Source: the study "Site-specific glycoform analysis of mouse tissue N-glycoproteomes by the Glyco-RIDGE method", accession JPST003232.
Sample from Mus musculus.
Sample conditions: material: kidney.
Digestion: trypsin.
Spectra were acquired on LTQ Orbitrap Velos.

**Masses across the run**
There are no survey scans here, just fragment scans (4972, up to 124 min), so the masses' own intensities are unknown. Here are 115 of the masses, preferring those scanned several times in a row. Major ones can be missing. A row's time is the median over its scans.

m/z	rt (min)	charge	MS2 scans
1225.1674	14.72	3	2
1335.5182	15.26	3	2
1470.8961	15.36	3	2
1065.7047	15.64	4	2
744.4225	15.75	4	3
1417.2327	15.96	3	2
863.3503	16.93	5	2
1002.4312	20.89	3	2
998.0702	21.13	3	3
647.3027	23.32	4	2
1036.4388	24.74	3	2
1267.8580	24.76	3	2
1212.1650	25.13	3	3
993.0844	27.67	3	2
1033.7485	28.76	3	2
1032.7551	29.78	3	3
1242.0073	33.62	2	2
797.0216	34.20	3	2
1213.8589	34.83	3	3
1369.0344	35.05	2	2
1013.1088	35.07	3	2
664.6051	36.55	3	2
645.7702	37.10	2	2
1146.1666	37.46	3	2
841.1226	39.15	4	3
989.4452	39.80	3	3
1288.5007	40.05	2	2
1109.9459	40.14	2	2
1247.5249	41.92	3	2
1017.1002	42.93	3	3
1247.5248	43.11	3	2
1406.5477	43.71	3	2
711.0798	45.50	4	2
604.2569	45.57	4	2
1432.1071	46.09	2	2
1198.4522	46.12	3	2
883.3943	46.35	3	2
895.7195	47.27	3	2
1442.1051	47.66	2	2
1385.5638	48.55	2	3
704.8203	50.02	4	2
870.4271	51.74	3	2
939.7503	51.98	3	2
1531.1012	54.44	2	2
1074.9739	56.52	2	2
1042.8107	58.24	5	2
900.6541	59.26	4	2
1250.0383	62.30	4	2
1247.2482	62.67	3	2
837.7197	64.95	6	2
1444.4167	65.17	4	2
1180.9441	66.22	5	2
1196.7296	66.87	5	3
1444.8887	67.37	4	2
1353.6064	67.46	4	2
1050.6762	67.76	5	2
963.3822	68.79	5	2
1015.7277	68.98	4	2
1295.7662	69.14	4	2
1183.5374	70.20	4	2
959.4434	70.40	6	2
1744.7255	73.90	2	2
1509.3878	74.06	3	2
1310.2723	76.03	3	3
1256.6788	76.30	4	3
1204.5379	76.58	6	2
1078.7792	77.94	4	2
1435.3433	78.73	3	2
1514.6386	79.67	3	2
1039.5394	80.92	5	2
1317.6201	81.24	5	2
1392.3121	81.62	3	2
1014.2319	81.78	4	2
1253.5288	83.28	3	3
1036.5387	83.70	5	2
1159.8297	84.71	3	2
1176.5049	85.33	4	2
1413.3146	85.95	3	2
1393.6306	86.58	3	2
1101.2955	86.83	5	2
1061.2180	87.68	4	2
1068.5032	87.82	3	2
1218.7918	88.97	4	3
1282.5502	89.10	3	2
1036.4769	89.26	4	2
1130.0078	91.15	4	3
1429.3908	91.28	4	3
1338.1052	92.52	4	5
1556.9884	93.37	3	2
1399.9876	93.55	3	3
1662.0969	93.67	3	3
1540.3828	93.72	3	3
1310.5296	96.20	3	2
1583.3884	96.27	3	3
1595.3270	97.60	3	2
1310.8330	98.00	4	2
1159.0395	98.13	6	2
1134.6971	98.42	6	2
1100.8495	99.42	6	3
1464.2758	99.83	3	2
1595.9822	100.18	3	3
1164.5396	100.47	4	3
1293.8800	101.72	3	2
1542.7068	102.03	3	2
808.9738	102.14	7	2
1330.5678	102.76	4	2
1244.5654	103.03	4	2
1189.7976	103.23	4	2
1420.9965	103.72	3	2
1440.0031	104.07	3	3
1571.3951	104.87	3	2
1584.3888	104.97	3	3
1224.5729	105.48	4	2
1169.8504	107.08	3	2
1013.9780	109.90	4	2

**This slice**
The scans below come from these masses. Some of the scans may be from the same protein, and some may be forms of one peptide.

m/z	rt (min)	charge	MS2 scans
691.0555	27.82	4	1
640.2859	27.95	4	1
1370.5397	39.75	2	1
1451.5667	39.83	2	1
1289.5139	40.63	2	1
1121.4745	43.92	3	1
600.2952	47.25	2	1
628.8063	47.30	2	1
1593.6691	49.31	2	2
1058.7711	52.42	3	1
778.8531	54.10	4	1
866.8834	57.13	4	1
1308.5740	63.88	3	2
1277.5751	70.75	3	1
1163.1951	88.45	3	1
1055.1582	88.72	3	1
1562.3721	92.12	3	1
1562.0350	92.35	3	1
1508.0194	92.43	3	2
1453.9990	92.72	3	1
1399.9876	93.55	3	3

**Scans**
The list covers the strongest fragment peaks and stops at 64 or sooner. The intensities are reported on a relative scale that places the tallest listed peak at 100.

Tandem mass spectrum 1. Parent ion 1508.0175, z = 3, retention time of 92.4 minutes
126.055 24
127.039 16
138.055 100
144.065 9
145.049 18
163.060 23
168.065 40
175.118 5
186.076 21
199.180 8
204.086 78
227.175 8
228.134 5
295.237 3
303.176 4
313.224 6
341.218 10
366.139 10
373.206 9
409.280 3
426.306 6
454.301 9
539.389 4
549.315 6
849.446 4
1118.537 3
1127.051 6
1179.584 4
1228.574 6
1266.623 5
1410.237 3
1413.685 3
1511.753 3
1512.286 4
Matches:
* LLLGGLPVSGTFHN[Glycan:HexNAc2Hex8]FSGC[Carbamidomethyl]ISNVFVQR (probable)
Source protein: Laminin subunit alpha-5 (Lama5, Q61001)
Explained peaks:
138.055	HexNAc fragment
144.065	HexNAc fragment
168.065	HexNAc-2H2O
175.118	y1
186.076	HexNAc-H2O
199.180	a2
204.086	HexNAc
227.175	b2
228.134	internal VQ
303.176	y2
341.218	internal LLGG
366.139	HexHexNAc
373.206	y6-NH3++
426.306	a5
454.301	b5
549.315	y4
849.446	y7
1118.537	y20-NH3++
1127.051	y20++
1179.584	y10
1266.623	y11
1410.237	Y0++
1413.685	y12
1511.753	Y1++

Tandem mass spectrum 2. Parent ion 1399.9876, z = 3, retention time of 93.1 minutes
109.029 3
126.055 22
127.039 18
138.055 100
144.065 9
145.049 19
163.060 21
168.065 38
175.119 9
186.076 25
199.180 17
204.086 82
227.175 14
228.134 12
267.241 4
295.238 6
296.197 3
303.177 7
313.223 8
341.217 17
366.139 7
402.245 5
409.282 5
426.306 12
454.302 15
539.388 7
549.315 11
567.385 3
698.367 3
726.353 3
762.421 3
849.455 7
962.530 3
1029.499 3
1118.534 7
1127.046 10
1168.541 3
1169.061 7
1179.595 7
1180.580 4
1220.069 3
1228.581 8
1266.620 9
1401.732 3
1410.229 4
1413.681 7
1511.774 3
Matches:
* LLLGGLPVSGTFHN[Glycan:HexNAc2Hex6]FSGC[Carbamidomethyl]ISNVFVQR (probable)
Source protein: Laminin subunit alpha-5 (Lama5, Q61001)
Explained peaks:
138.055	HexNAc fragment
144.065	HexNAc fragment
168.065	HexNAc-2H2O
175.119	y1
186.076	HexNAc-H2O
199.180	a2
204.086	HexNAc
227.175	b2
228.134	internal VQ
303.177	y2
341.217	internal LLGG
366.139	HexHexNAc
402.245	y3
426.306	a5
454.302	b5
539.388	a6
549.315	y4
567.385	b6
762.421	y6
849.455	y7
962.530	y8
1118.534	y20-NH3++
1127.046	y20++
1179.595	y10
1266.620	y11
1410.229	Y0++
1413.681	y12
1511.774	Y1++

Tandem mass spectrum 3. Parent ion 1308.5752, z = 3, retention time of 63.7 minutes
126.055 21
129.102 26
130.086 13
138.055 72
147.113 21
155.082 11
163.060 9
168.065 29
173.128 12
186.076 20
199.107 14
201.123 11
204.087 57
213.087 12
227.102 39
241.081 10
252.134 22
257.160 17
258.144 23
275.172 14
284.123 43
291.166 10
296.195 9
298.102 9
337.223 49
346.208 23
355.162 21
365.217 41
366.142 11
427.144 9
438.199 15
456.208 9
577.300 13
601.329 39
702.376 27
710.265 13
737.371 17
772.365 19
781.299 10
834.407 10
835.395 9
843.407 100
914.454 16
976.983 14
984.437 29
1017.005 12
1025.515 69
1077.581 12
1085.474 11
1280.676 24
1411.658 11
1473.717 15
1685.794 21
Matches:
* [Gln->pyro-Glu]-QGEEPEGATESTGNQESC[Carbamidomethyl]PPGIPDTGSASRPDTPGTAQK (probable)
Source protein: Protein phosphatase 1 regulatory subunit 1A (Ppp1r1a, Q9ERT9)
Explained peaks:
129.102	y1-H2O
130.086	y1-NH3
147.113	y1
252.134	internal PPG
257.160	y2-H2O
258.144	y2-NH3
275.172	y2
284.123	internal PEG
298.102	b3
346.208	y3
355.162	internal PEGA
365.217	internal PPGI
427.144	b4
456.208	internal PEGAT
577.300	internal PPGIPD
601.329	y6
702.376	y7
710.265	b7
737.371	y15++
781.299	b8
834.407	y17-H2O++
843.407	y17++
914.454	y9
976.983	y20++
1017.005	y21-NH3++
1025.515	y21++
1473.717	y15
1685.794	y17

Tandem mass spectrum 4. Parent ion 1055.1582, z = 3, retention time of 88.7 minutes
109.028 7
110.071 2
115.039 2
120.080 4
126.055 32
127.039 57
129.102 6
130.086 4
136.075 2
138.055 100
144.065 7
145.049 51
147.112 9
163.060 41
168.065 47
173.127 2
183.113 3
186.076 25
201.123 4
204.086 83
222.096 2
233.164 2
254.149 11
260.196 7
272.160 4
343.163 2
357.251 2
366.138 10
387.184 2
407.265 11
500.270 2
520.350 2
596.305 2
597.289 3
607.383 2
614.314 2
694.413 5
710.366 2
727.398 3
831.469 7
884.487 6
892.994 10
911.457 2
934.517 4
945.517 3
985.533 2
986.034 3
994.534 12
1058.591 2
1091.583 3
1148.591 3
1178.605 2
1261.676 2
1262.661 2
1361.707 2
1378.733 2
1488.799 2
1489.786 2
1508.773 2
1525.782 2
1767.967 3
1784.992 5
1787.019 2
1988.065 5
Matches:
* LSALDNLLN[Glycan:HexNAc2Hex6]HSSIFLK (probable)
Source protein: Hypoxia up-regulated protein 1 (Hyou1, Q9JKR6)
Explained peaks:
110.071	Imm-H
120.080	Imm-F
129.102	y1-H2O
130.086	y1-NH3
138.055	HexNAc fragment
144.065	HexNAc fragment
147.112	y1
168.065	HexNAc-2H2O
173.127	a2
183.113	b2-H2O
186.076	HexNAc-H2O
201.123	b2
204.086	HexNAc
254.149	b3-H2O
260.196	y2
272.160	b3
343.163	internal LDN
366.138	HexHexNAc
387.184	internal SALD
407.265	y3
500.270	b5
520.350	y4
596.305	b6-H2O
597.289	b6-NH3
607.383	y5
614.314	b6
694.413	y6
710.366	b7-NH3
727.398	b7
831.469	y7
892.994	Y0++
945.517	y8
994.534	Y1++
1058.591	y9
1091.583	b10
1178.605	b11
1361.707	b13-NH3
1378.733	b13
1508.773	b14-NH3
1525.782	b14
1784.992	Y0
1988.065	Y1

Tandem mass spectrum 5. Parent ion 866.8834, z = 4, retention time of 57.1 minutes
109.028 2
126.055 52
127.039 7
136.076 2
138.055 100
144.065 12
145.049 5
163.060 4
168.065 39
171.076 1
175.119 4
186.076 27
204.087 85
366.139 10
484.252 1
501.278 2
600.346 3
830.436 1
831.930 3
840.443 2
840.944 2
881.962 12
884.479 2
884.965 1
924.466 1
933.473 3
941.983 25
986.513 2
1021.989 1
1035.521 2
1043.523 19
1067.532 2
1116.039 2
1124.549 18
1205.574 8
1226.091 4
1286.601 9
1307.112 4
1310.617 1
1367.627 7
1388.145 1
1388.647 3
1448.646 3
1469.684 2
Matches:
* FYQN[Glycan:HexNAc2Hex4]VSISQGEGGFEINLDHR (probable)
Source protein: ATP synthase mitochondrial F1 complex assembly factor 2 (Atpaf2, Q91YY4)
Explained peaks:
136.076	Imm-Y
138.055	HexNAc fragment
144.065	HexNAc fragment
168.065	HexNAc-2H2O
175.119	y1
186.076	HexNAc-H2O
204.087	HexNAc
366.139	HexHexNAc
1043.523	y8
1067.532	b9
1124.549	b10
1205.574	Y0++
1286.601	y11
1307.112	Y1++
1310.617	b12
1367.627	b13

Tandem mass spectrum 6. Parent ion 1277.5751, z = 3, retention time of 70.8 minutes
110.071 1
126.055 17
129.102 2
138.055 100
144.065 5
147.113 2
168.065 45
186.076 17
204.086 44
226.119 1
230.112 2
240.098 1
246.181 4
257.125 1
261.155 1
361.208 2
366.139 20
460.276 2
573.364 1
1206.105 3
Matches: no reliable match

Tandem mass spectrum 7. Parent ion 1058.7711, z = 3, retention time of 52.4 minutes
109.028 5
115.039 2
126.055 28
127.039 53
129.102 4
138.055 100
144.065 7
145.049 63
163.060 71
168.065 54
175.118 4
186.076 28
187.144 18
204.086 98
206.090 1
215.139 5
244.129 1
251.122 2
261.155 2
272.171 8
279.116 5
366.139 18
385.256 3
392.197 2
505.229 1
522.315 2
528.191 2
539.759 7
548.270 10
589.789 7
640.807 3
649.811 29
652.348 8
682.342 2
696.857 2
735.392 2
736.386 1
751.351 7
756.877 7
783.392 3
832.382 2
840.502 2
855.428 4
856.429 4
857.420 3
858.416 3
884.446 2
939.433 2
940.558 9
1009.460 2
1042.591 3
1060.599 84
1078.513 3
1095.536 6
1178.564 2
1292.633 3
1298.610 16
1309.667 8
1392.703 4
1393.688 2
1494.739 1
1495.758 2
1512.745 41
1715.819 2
Matches:
* TIPN[Glycan:HexNAc2Hex9]TTC[Carbamidomethyl]HLPR (probable)
Source protein: Sodium/mannose cotransporter SLC5A10 (Slc5a10, Q5SWY8)
Explained peaks:
138.055	HexNAc fragment
144.065	HexNAc fragment
168.065	HexNAc-2H2O
175.118	y1
186.076	HexNAc-H2O
187.144	a2
204.086	HexNAc
215.139	b2
272.171	y2
366.139	HexHexNAc
385.256	y3
392.197	y6++
522.315	y4
528.191	Hex2HexNAc
539.759	y9-NH3++
548.270	y9++
682.342	y5
756.877	Y1++
783.392	y6
858.416	Y2++
884.446	y7
1078.513	y9-NH3
1095.536	y9
1309.667	Y0
1512.745	Y1
1715.819	Y2

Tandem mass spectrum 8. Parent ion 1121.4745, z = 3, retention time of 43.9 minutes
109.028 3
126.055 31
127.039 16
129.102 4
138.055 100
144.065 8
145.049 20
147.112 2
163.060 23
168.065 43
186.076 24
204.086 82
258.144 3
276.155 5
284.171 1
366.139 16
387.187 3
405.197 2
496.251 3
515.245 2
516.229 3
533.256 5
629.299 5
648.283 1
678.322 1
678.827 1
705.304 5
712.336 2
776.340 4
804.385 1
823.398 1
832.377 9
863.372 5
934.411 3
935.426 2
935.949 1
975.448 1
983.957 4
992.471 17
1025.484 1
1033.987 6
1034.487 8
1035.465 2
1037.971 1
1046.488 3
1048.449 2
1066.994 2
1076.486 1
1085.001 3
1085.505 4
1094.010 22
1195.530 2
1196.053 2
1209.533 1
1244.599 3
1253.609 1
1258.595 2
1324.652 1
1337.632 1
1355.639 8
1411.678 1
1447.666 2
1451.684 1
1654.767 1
Matches:
* NGTRAEPPLNASAGDQEEK + an N-glycan of composition HexNAc2Hex6 (+1378.476 Da) (site open) (probable)
Source protein: Hypoxia up-regulated protein 1 (Hyou1, Q9JKR6)
Explained peaks:
129.102	y1-H2O
138.055	HexNAc fragment
144.065	HexNAc fragment
147.112	y1
168.065	HexNAc-2H2O
186.076	HexNAc-H2O
204.086	HexNAc
258.144	y2-H2O
276.155	y2
366.139	HexHexNAc
387.187	y3-H2O
405.197	y3
515.245	y4-H2O
516.229	y4-NH3
533.256	y4
629.299	b6
648.283	y5
678.322	y13++
678.827	y13++ isotope
705.304	y6
776.340	y7
823.398	b8
863.372	y8
934.411	y9
992.471	Y0++
1048.449	y10
1094.010	Y1++
1258.595	y12
1337.632	y13-H2O
1355.639	y13
1451.684	b15

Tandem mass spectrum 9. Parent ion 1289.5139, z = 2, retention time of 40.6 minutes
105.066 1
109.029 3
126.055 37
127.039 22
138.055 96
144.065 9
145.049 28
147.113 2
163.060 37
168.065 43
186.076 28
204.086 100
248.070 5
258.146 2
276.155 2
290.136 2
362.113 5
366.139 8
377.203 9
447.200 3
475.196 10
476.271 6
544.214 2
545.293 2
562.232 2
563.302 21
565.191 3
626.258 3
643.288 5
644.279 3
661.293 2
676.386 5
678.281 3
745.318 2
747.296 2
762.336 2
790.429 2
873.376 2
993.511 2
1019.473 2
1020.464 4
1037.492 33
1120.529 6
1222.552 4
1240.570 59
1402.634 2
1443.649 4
Matches:
* SC[Carbamidomethyl]N[Glycan:HexNAc2Hex7]ISVTEK (probable)
Source protein: Embigin (Emb, P21995)
Explained peaks:
138.055	HexNAc fragment
144.065	HexNAc fragment
147.113	y1
168.065	HexNAc-2H2O
186.076	HexNAc-H2O
204.086	HexNAc
248.070	b2
258.146	y2-H2O
276.155	y2
362.113	b3
366.139	HexHexNAc
377.203	y3
447.200	a4
475.196	b4
476.271	y4
544.214	b5-H2O
545.293	y5-H2O
562.232	b5
563.302	y5
643.288	b6-H2O
661.293	b6
676.386	y6
745.318	b7-NH3
790.429	y7
873.376	b8-H2O
1037.492	Y0
1240.570	Y1
1443.649	Y2

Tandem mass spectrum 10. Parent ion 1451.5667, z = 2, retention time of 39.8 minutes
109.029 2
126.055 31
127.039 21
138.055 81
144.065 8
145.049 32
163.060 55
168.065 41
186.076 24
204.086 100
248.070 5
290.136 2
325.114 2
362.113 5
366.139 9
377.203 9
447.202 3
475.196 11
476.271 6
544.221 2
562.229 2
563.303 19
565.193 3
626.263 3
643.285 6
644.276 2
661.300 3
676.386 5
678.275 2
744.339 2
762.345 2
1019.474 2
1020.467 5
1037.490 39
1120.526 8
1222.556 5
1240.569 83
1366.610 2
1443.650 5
Matches:
* SC[Carbamidomethyl]N[Glycan:HexNAc2Hex9]ISVTEK (probable)
Source protein: Embigin (Emb, P21995)
Explained peaks:
138.055	HexNAc fragment
144.065	HexNAc fragment
168.065	HexNAc-2H2O
186.076	HexNAc-H2O
204.086	HexNAc
248.070	b2
362.113	b3
366.139	HexHexNAc
377.203	y3
447.202	a4
475.196	b4
476.271	y4
544.221	b5-H2O
562.229	b5
563.303	y5
643.285	b6-H2O
644.276	b6-NH3
661.300	b6
676.386	y6
744.339	b7-H2O
762.345	b7
1037.490	Y0
1240.569	Y1
1443.650	Y2

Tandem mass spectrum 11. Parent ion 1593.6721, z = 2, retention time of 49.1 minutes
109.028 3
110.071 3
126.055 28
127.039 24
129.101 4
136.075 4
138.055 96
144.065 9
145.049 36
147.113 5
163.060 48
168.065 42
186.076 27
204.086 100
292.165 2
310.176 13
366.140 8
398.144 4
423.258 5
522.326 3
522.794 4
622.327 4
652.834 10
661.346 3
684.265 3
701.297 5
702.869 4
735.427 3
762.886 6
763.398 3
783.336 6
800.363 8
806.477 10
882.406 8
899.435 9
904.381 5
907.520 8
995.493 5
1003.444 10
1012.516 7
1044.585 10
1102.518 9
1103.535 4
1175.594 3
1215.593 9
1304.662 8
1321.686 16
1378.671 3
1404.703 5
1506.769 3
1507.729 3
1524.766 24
Matches:
* YN[Glycan:HexNAc2Hex9]HTGQVVIYK (probable)
Source protein: Integrin alpha-1 (Itga1, Q3V3R4)
Explained peaks:
110.071	Imm-H
129.101	y1-H2O
136.075	Imm-Y
138.055	HexNAc fragment
144.065	HexNAc fragment
147.113	y1
168.065	HexNAc-2H2O
186.076	HexNAc-H2O
204.086	HexNAc
292.165	y2-H2O
310.176	y2
366.140	HexHexNAc
398.144	b3-NH3
423.258	y3
522.326	y4
522.794	y9++
661.346	Y0++
684.265	b6-NH3
701.297	b6
762.886	Y1++
783.336	b7-NH3
800.363	b7
806.477	y7
882.406	b8-NH3
899.435	b8
907.520	y8
995.493	b9-NH3
1012.516	b9
1044.585	y9
1321.686	Y0
1524.766	Y1

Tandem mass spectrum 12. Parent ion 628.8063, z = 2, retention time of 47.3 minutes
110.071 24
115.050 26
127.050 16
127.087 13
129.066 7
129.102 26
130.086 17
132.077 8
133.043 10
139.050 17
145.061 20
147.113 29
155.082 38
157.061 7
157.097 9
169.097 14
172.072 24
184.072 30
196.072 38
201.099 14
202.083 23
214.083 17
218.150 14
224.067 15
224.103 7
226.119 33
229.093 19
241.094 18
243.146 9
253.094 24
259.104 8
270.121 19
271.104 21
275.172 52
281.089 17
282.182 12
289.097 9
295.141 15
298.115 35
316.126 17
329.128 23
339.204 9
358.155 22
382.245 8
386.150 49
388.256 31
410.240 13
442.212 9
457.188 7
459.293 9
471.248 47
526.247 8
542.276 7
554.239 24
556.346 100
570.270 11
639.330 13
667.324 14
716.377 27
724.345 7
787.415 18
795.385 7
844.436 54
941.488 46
Matches:
* GGGGSPGAC[Carbamidomethyl]PALGAK (secure)
Source protein: Reticulon-3 (Rtn3, Q9ES97)
Explained peaks:
115.050	b2
127.050	internal GS-H2O
127.087	internal PG-CO
129.066	internal GA
129.102	y1-H2O
130.086	y1-NH3
133.043	Imm-C(cam)
145.061	internal GS
147.113	y1
155.082	internal PG
169.097	internal PA
172.072	b3
184.072	internal GGS-H2O
201.099	a4
202.083	internal GGS
218.150	y2
226.119	internal PGA
229.093	b4
259.104	internal GGGS
275.172	y3
282.182	internal PAL
289.097	internal GAC[Carbamidomethyl]
298.115	b5-H2O
316.126	b5
329.128	internal AC[Carbamidomethyl]P
339.204	internal PALG
386.150	internal PGAC[Carbamidomethyl]
388.256	y4
410.240	internal PALGA
442.212	internal C[Carbamidomethyl]PAL
459.293	y5
471.248	y10++
554.239	internal PGAC[Carbamidomethyl]PA
556.346	y6
716.377	y7
787.415	y8
844.436	y9
941.488	y10

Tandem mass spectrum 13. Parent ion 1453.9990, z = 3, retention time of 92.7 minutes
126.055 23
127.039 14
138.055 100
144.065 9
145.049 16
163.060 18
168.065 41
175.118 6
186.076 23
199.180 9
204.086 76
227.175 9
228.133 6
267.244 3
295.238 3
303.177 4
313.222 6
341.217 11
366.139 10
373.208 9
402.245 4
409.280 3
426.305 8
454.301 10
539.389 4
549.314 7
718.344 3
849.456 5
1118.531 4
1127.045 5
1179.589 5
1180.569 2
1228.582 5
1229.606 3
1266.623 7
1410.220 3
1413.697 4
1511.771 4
Matches: no confident match

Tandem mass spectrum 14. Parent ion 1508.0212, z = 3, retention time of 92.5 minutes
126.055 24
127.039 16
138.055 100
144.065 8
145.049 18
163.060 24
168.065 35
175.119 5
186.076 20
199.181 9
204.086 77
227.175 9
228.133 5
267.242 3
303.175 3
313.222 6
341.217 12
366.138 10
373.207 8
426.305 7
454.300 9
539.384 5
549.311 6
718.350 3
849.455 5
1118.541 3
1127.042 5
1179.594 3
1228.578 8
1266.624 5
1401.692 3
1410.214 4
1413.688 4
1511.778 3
Matches: no reliable match

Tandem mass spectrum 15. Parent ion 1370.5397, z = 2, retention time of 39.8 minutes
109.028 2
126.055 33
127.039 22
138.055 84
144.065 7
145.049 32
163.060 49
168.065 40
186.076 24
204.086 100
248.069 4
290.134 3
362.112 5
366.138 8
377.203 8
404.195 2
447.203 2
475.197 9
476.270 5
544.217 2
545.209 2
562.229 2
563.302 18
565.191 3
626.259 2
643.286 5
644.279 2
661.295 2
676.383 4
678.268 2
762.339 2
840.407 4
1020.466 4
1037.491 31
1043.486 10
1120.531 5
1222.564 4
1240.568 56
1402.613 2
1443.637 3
Matches:
* SC[Carbamidomethyl]N[Glycan:HexNAc2Hex8]ISVTEK (probable)
Source protein: Embigin (Emb, P21995)
Explained peaks:
138.055	HexNAc fragment
144.065	HexNAc fragment
168.065	HexNAc-2H2O
186.076	HexNAc-H2O
204.086	HexNAc
248.069	b2
362.112	b3
366.138	HexHexNAc
377.203	y3
447.203	a4
475.197	b4
476.270	y4
544.217	b5-H2O
562.229	b5
563.302	y5
643.286	b6-H2O
661.295	b6
676.383	y6
762.339	b7
1037.491	Y0
1240.568	Y1
1443.637	Y2

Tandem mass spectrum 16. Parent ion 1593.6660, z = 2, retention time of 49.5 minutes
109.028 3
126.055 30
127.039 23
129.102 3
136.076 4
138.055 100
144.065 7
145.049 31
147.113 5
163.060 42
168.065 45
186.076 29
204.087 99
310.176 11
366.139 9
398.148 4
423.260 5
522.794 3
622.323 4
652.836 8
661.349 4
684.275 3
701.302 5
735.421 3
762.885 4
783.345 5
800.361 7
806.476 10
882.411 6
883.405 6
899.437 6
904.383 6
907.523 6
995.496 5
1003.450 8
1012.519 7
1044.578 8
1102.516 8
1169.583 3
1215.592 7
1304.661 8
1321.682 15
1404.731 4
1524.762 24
Matches:
* YN[Glycan:HexNAc2Hex9]HTGQVVIYK (probable)
Source protein: Integrin alpha-1 (Itga1, Q3V3R4)
Explained peaks:
129.102	y1-H2O
136.076	Imm-Y
138.055	HexNAc fragment
144.065	HexNAc fragment
147.113	y1
168.065	HexNAc-2H2O
186.076	HexNAc-H2O
204.087	HexNAc
310.176	y2
366.139	HexHexNAc
398.148	b3-NH3
423.260	y3
522.794	y9++
661.349	Y0++
684.275	b6-NH3
701.302	b6
762.885	Y1++
783.345	b7-NH3
800.361	b7
806.476	y7
882.411	b8-NH3
899.437	b8
907.523	y8
995.496	b9-NH3
1012.519	b9
1044.578	y9
1321.682	Y0
1524.762	Y1

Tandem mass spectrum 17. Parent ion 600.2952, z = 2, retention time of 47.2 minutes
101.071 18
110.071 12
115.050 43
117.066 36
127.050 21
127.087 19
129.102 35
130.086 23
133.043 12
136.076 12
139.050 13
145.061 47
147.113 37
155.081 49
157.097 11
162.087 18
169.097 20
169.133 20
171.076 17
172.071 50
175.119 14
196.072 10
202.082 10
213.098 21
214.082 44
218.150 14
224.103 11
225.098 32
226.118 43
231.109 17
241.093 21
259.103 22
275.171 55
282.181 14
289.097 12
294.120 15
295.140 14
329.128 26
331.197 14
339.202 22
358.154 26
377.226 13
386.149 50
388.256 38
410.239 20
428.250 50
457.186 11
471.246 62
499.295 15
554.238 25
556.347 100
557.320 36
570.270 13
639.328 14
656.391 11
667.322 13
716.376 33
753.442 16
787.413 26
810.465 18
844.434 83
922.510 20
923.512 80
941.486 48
Compared with scan 12, this peptide measures about 57.02 Da lighter. The peaks in common include scan 12's y3, y4, y6, y7, y8, y9, y10 and y10++. Shifted by that mass: scan 12's b5 to 259.103 (b4 here).
Matches:
* GGGSPGAC[Carbamidomethyl]PALGAK (secure)
Source protein: Reticulon-3 (Rtn3, Q9ES97)
Explained peaks:
115.050	b2
129.102	y1-H2O
130.086	y1-NH3
133.043	Imm-C(cam)
147.113	y1
172.071	b3
202.082	internal GGS
218.150	y2
226.118	internal PGA
231.109	a4
241.093	b4-H2O
259.103	b4
275.171	y3
282.181	internal PAL
289.097	internal GAC[Carbamidomethyl]
329.128	internal AC[Carbamidomethyl]P
339.202	internal PALG
386.149	internal PGAC[Carbamidomethyl]
388.256	y4
410.239	internal PALGA
471.246	y10++
554.238	internal PGAC[Carbamidomethyl]PA
556.347	y6
716.376	y7
787.413	y8
844.434	y9
941.486	y10

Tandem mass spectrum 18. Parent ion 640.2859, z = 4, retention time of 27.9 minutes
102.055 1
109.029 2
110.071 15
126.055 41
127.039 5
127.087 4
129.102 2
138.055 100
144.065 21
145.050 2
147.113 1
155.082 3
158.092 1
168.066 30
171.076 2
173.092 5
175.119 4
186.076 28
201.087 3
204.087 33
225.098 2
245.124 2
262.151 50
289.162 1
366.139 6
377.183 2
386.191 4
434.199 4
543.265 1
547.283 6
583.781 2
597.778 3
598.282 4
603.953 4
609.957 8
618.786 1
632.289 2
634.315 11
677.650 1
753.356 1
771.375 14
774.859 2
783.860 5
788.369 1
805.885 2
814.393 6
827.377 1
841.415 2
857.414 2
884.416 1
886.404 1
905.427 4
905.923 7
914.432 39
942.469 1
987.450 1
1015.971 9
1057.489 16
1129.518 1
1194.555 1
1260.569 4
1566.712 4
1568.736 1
Matches:
* AESGPRTAATDHSLGDSR and O-linked sugar of composition HexNAc2Hex2 (+730.264 Da), position not fixed by the fragments (probable)
Source protein: Trans-Golgi network integral membrane protein 1 (Tgoln1, Q62313)
Explained peaks:
102.055	Imm-E
110.071	Imm-H
127.087	internal GP-CO
138.055	HexNAc fragment
144.065	HexNAc fragment
155.082	internal GP
158.092	y1-NH3
168.066	HexNAc-2H2O
173.092	a2
175.119	y1
186.076	HexNAc-H2O
201.087	b2
204.087	HexNAc
225.098	internal HS
245.124	y2-NH3
262.151	y2
366.139	HexHexNAc
386.191	y7++
434.199	y4
543.265	y16+++
547.283	y5
597.778	b12++
598.282	b12++ isotope
609.957	Y0+++
632.289	b13-H2O++
634.315	y6
677.650	Y1+++
753.356	b8-NH3
771.375	y7
774.859	b16-H2O++
783.860	b16++
805.885	y16-NH3++
814.393	y16++
827.377	b17++
841.415	b9
886.404	y8
914.432	Y0++
942.469	b10
987.450	y9
1015.971	Y1++
1057.489	b11
1129.518	y11
1194.555	b12
1566.712	b16

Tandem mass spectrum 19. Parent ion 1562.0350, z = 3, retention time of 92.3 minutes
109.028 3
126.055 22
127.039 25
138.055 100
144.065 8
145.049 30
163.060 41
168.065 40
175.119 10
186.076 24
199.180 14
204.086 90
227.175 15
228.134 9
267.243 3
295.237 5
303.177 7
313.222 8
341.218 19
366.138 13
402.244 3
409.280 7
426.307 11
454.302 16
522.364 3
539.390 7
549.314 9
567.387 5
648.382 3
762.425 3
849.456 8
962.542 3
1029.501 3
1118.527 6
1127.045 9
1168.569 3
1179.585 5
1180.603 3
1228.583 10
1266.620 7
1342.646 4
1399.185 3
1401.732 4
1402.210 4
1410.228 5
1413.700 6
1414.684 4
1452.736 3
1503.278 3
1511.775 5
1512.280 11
Matches:
* LLLGGLPVSGTFHN[Glycan:HexNAc2Hex9]FSGC[Carbamidomethyl]ISNVFVQR (probable)
Source protein: Laminin subunit alpha-5 (Lama5, Q61001)
Explained peaks:
138.055	HexNAc fragment
144.065	HexNAc fragment
168.065	HexNAc-2H2O
175.119	y1
186.076	HexNAc-H2O
199.180	a2
204.086	HexNAc
227.175	b2
228.134	internal VQ
303.177	y2
341.218	internal LLGG
366.138	HexHexNAc
402.244	y3
426.307	a5
454.302	b5
539.390	a6
549.314	y4
567.387	b6
648.382	y5
762.425	y6
849.456	y7
962.542	y8
1118.527	y20-NH3++
1127.045	y20++
1179.585	y10
1266.620	y11
1410.228	Y0++
1413.700	y12
1511.775	Y1++
1512.280	Y1++ isotope

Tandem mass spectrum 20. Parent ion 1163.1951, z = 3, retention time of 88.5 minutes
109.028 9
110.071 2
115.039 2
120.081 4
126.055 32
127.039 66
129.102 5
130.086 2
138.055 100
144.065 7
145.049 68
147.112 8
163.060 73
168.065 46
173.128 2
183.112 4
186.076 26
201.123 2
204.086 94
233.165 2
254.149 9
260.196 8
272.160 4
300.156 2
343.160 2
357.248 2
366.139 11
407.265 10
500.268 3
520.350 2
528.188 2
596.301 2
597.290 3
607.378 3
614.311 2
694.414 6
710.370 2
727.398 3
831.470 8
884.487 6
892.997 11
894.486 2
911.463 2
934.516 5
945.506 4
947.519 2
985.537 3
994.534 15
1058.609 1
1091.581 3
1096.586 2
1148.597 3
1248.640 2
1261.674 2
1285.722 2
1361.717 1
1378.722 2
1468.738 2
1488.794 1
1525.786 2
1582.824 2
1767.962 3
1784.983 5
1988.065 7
Matches:
* LSALDNLLN[Glycan:HexNAc2Hex8]HSSIFLK (probable)
Source protein: Hypoxia up-regulated protein 1 (Hyou1, Q9JKR6)
Explained peaks:
110.071	Imm-H
120.081	Imm-F
129.102	y1-H2O
130.086	y1-NH3
138.055	HexNAc fragment
144.065	HexNAc fragment
147.112	y1
168.065	HexNAc-2H2O
173.128	a2
183.112	b2-H2O
186.076	HexNAc-H2O
201.123	b2
204.086	HexNAc
254.149	b3-H2O
260.196	y2
272.160	b3
300.156	internal ALD
343.160	internal LDN
366.139	HexHexNAc
407.265	y3
500.268	b5
520.350	y4
528.188	Hex2HexNAc
596.301	b6-H2O
597.290	b6-NH3
607.378	y5
614.311	b6
694.414	y6
710.370	b7-NH3
727.398	b7
831.470	y7
892.997	Y0++
945.506	y8
994.534	Y1++
1058.609	y9
1091.581	b10
1285.722	y11
1361.717	b13-NH3
1378.722	b13
1525.786	b14
1784.983	Y0
1988.065	Y1

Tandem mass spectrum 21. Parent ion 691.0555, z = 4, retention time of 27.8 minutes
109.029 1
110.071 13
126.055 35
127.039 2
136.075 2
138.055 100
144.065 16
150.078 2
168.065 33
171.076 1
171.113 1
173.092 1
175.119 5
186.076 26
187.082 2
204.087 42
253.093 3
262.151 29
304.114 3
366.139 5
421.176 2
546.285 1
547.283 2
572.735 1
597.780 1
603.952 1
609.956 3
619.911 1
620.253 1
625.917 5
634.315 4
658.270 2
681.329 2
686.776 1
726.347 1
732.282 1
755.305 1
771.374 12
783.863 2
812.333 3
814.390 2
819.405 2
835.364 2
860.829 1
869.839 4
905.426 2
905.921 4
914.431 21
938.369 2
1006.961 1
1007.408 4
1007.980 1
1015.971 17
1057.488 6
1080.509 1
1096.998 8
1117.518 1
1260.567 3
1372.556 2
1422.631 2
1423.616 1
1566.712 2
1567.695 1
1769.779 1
Matches:
* AESGPRTAATDHSLGDSR with O-linked sugar of composition HexNAc3Hex2 (+933.344 Da) (unlocalised) (probable)
Source protein: Trans-Golgi network integral membrane protein 1 (Tgoln1, Q62313)
Explained peaks:
110.071	Imm-H
138.055	HexNAc fragment
144.065	HexNAc fragment
168.065	HexNAc-2H2O
171.113	internal LG
173.092	a2
175.119	y1
186.076	HexNAc-H2O
187.082	HexNAc-H2O isotope
204.087	HexNAc
253.093	internal DH
262.151	y2
366.139	HexHexNAc
547.283	y5
597.780	b12++
609.956	Y0+++
634.315	y6
681.329	b7-H2O
726.347	b15++
771.374	y7
783.863	b16++
814.390	y16++
914.431	Y0++
1015.971	Y1++
1057.488	b11
1566.712	b16

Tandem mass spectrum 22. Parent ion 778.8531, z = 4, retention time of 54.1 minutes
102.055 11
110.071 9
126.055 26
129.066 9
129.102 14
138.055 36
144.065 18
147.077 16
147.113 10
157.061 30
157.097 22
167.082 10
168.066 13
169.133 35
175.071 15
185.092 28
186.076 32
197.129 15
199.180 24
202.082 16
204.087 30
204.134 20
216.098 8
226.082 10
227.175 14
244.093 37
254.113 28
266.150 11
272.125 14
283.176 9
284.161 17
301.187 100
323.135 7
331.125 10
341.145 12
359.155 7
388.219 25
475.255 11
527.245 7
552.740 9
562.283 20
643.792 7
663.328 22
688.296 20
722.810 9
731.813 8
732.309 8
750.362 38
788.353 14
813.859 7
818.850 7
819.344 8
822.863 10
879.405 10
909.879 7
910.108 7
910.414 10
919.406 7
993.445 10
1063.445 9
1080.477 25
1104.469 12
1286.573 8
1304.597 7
Matches:
* SSSPSSPAAVN[Deamidated]HHSSSDISPVSNESTSSSPGK (favoured)
Source protein: Peroxisomal membrane protein PEX14 (Pex14, Q9R0A0), if the peptide is right
Explained peaks:
102.055	Imm-E
110.071	Imm-H
129.102	y1-H2O
147.077	a2
147.113	y1
157.061	b2-H2O
157.097	internal SP-CO
167.082	internal SP-H2O
169.133	internal PV-CO
175.071	b2
185.092	internal SP
197.129	internal PV
202.082	internal SN
204.134	y2
244.093	b3-H2O
254.113	internal SSP-H2O
272.125	internal SSP
283.176	y3-H2O
284.161	y3-NH3
301.187	y3
331.125	internal SNE
341.145	b4-H2O
359.155	b4
388.219	y4
475.255	y5
527.245	internal PVSNE
562.283	y6
663.328	y7
750.362	y8
788.353	b24+++
818.850	b17++
879.405	y9
993.445	y10
1063.445	y11-NH3
1080.477	y11

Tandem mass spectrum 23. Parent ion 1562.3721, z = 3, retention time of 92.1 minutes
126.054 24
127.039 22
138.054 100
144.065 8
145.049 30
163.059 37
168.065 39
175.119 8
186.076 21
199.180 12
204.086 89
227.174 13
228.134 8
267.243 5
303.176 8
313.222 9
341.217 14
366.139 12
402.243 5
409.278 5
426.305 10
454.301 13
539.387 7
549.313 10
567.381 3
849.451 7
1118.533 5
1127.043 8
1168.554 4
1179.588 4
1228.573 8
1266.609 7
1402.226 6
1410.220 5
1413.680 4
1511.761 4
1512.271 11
Matches:
* LLLGGLPVSGTFHN[Glycan:HexNAc2Hex9]FSGC[Carbamidomethyl]ISNVFVQR picked at isotope +1 (probable)
Source protein: Laminin subunit alpha-5 (Lama5, Q61001)
Explained peaks:
138.054	HexNAc fragment
144.065	HexNAc fragment
168.065	HexNAc-2H2O
175.119	y1
186.076	HexNAc-H2O
199.180	a2
204.086	HexNAc
227.174	b2
228.134	internal VQ
303.176	y2
341.217	internal LLGG
366.139	HexHexNAc
402.243	y3
426.305	a5
454.301	b5
539.387	a6
549.313	y4
567.381	b6
849.451	y7
1118.533	y20-NH3++
1127.043	y20++
1179.588	y10
1266.609	y11
1410.220	Y0++
1413.680	y12
1511.761	Y1++
1512.271	Y1++ isotope

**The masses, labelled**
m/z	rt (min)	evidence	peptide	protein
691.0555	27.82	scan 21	AESGPRTAATDHSLGDSR + O-linked sugar of composition HexNAc3Hex2 (+933.344 Da) (site open)	Tgoln1
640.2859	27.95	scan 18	AESGPRTAATDHSLGDSR + O-linked sugar of composition HexNAc2Hex2 (+730.264 Da) (site open)	Tgoln1
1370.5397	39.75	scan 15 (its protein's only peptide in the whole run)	SC[Carbamidomethyl]N[Glycan:HexNAc2Hex8]ISVTEK	Emb (rests on one peptide)
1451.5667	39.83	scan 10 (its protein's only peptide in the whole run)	SC[Carbamidomethyl]N[Glycan:HexNAc2Hex9]ISVTEK	Emb (rests on one peptide)
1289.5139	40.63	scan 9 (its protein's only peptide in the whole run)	SC[Carbamidomethyl]N[Glycan:HexNAc2Hex7]ISVTEK	Emb (rests on one peptide)
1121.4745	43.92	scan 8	NGTRAEPPLNASAGDQEEK, carrying an N-glycan of composition HexNAc2Hex6 (+1378.476 Da) at an undetermined site	Hyou1
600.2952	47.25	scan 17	GGGSPGAC[Carbamidomethyl]PALGAK	Rtn3
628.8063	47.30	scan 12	GGGGSPGAC[Carbamidomethyl]PALGAK	Rtn3
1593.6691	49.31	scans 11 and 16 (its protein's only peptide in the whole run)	YN[Glycan:HexNAc2Hex9]HTGQVVIYK	Itga1 (rests on one peptide)
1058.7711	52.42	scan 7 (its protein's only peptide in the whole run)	TIPN[Glycan:HexNAc2Hex9]TTC[Carbamidomethyl]HLPR	Slc5a10 (rests on one peptide)
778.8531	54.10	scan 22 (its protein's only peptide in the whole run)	SSSPSSPAAVN[Deamidated]HHSSSDISPVSNESTSSSPGK (uncertain)	Pex14, if the peptide is right (rests on one peptide)
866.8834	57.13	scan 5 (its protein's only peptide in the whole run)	FYQN[Glycan:HexNAc2Hex4]VSISQGEGGFEINLDHR	Atpaf2 (rests on one peptide)
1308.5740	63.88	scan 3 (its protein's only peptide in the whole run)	[Gln->pyro-Glu]-QGEEPEGATESTGNQESC[Carbamidomethyl]PPGIPDTGSASRPDTPGTAQK	Ppp1r1a (rests on one peptide)
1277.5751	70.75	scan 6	unlabelled	-
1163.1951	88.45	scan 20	LSALDNLLN[Glycan:HexNAc2Hex8]HSSIFLK	Hyou1
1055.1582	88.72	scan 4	LSALDNLLN[Glycan:HexNAc2Hex6]HSSIFLK	Hyou1
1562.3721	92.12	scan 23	LLLGGLPVSGTFHN[Glycan:HexNAc2Hex9]FSGC[Carbamidomethyl]ISNVFVQR picked at isotope +1	Lama5
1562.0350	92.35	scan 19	LLLGGLPVSGTFHN[Glycan:HexNAc2Hex9]FSGC[Carbamidomethyl]ISNVFVQR	Lama5
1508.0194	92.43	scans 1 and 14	LLLGGLPVSGTFHN[Glycan:HexNAc2Hex8]FSGC[Carbamidomethyl]ISNVFVQR	Lama5
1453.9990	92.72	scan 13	unlabelled	-
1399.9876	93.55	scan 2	LLLGGLPVSGTFHN[Glycan:HexNAc2Hex6]FSGC[Carbamidomethyl]ISNVFVQR	Lama5

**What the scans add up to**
- Scans 4, 8 and 20: 2 peptides of Hypoxia up-regulated protein 1 (Hyou1, Q9JKR6). These scans cover residues 822-837 and 922-940 of its 999 residues.
- Scans 12 and 17: 2 peptides of Reticulon-3 (Rtn3, Q9ES97). These scans cover residues 27-41 of its 964 residues.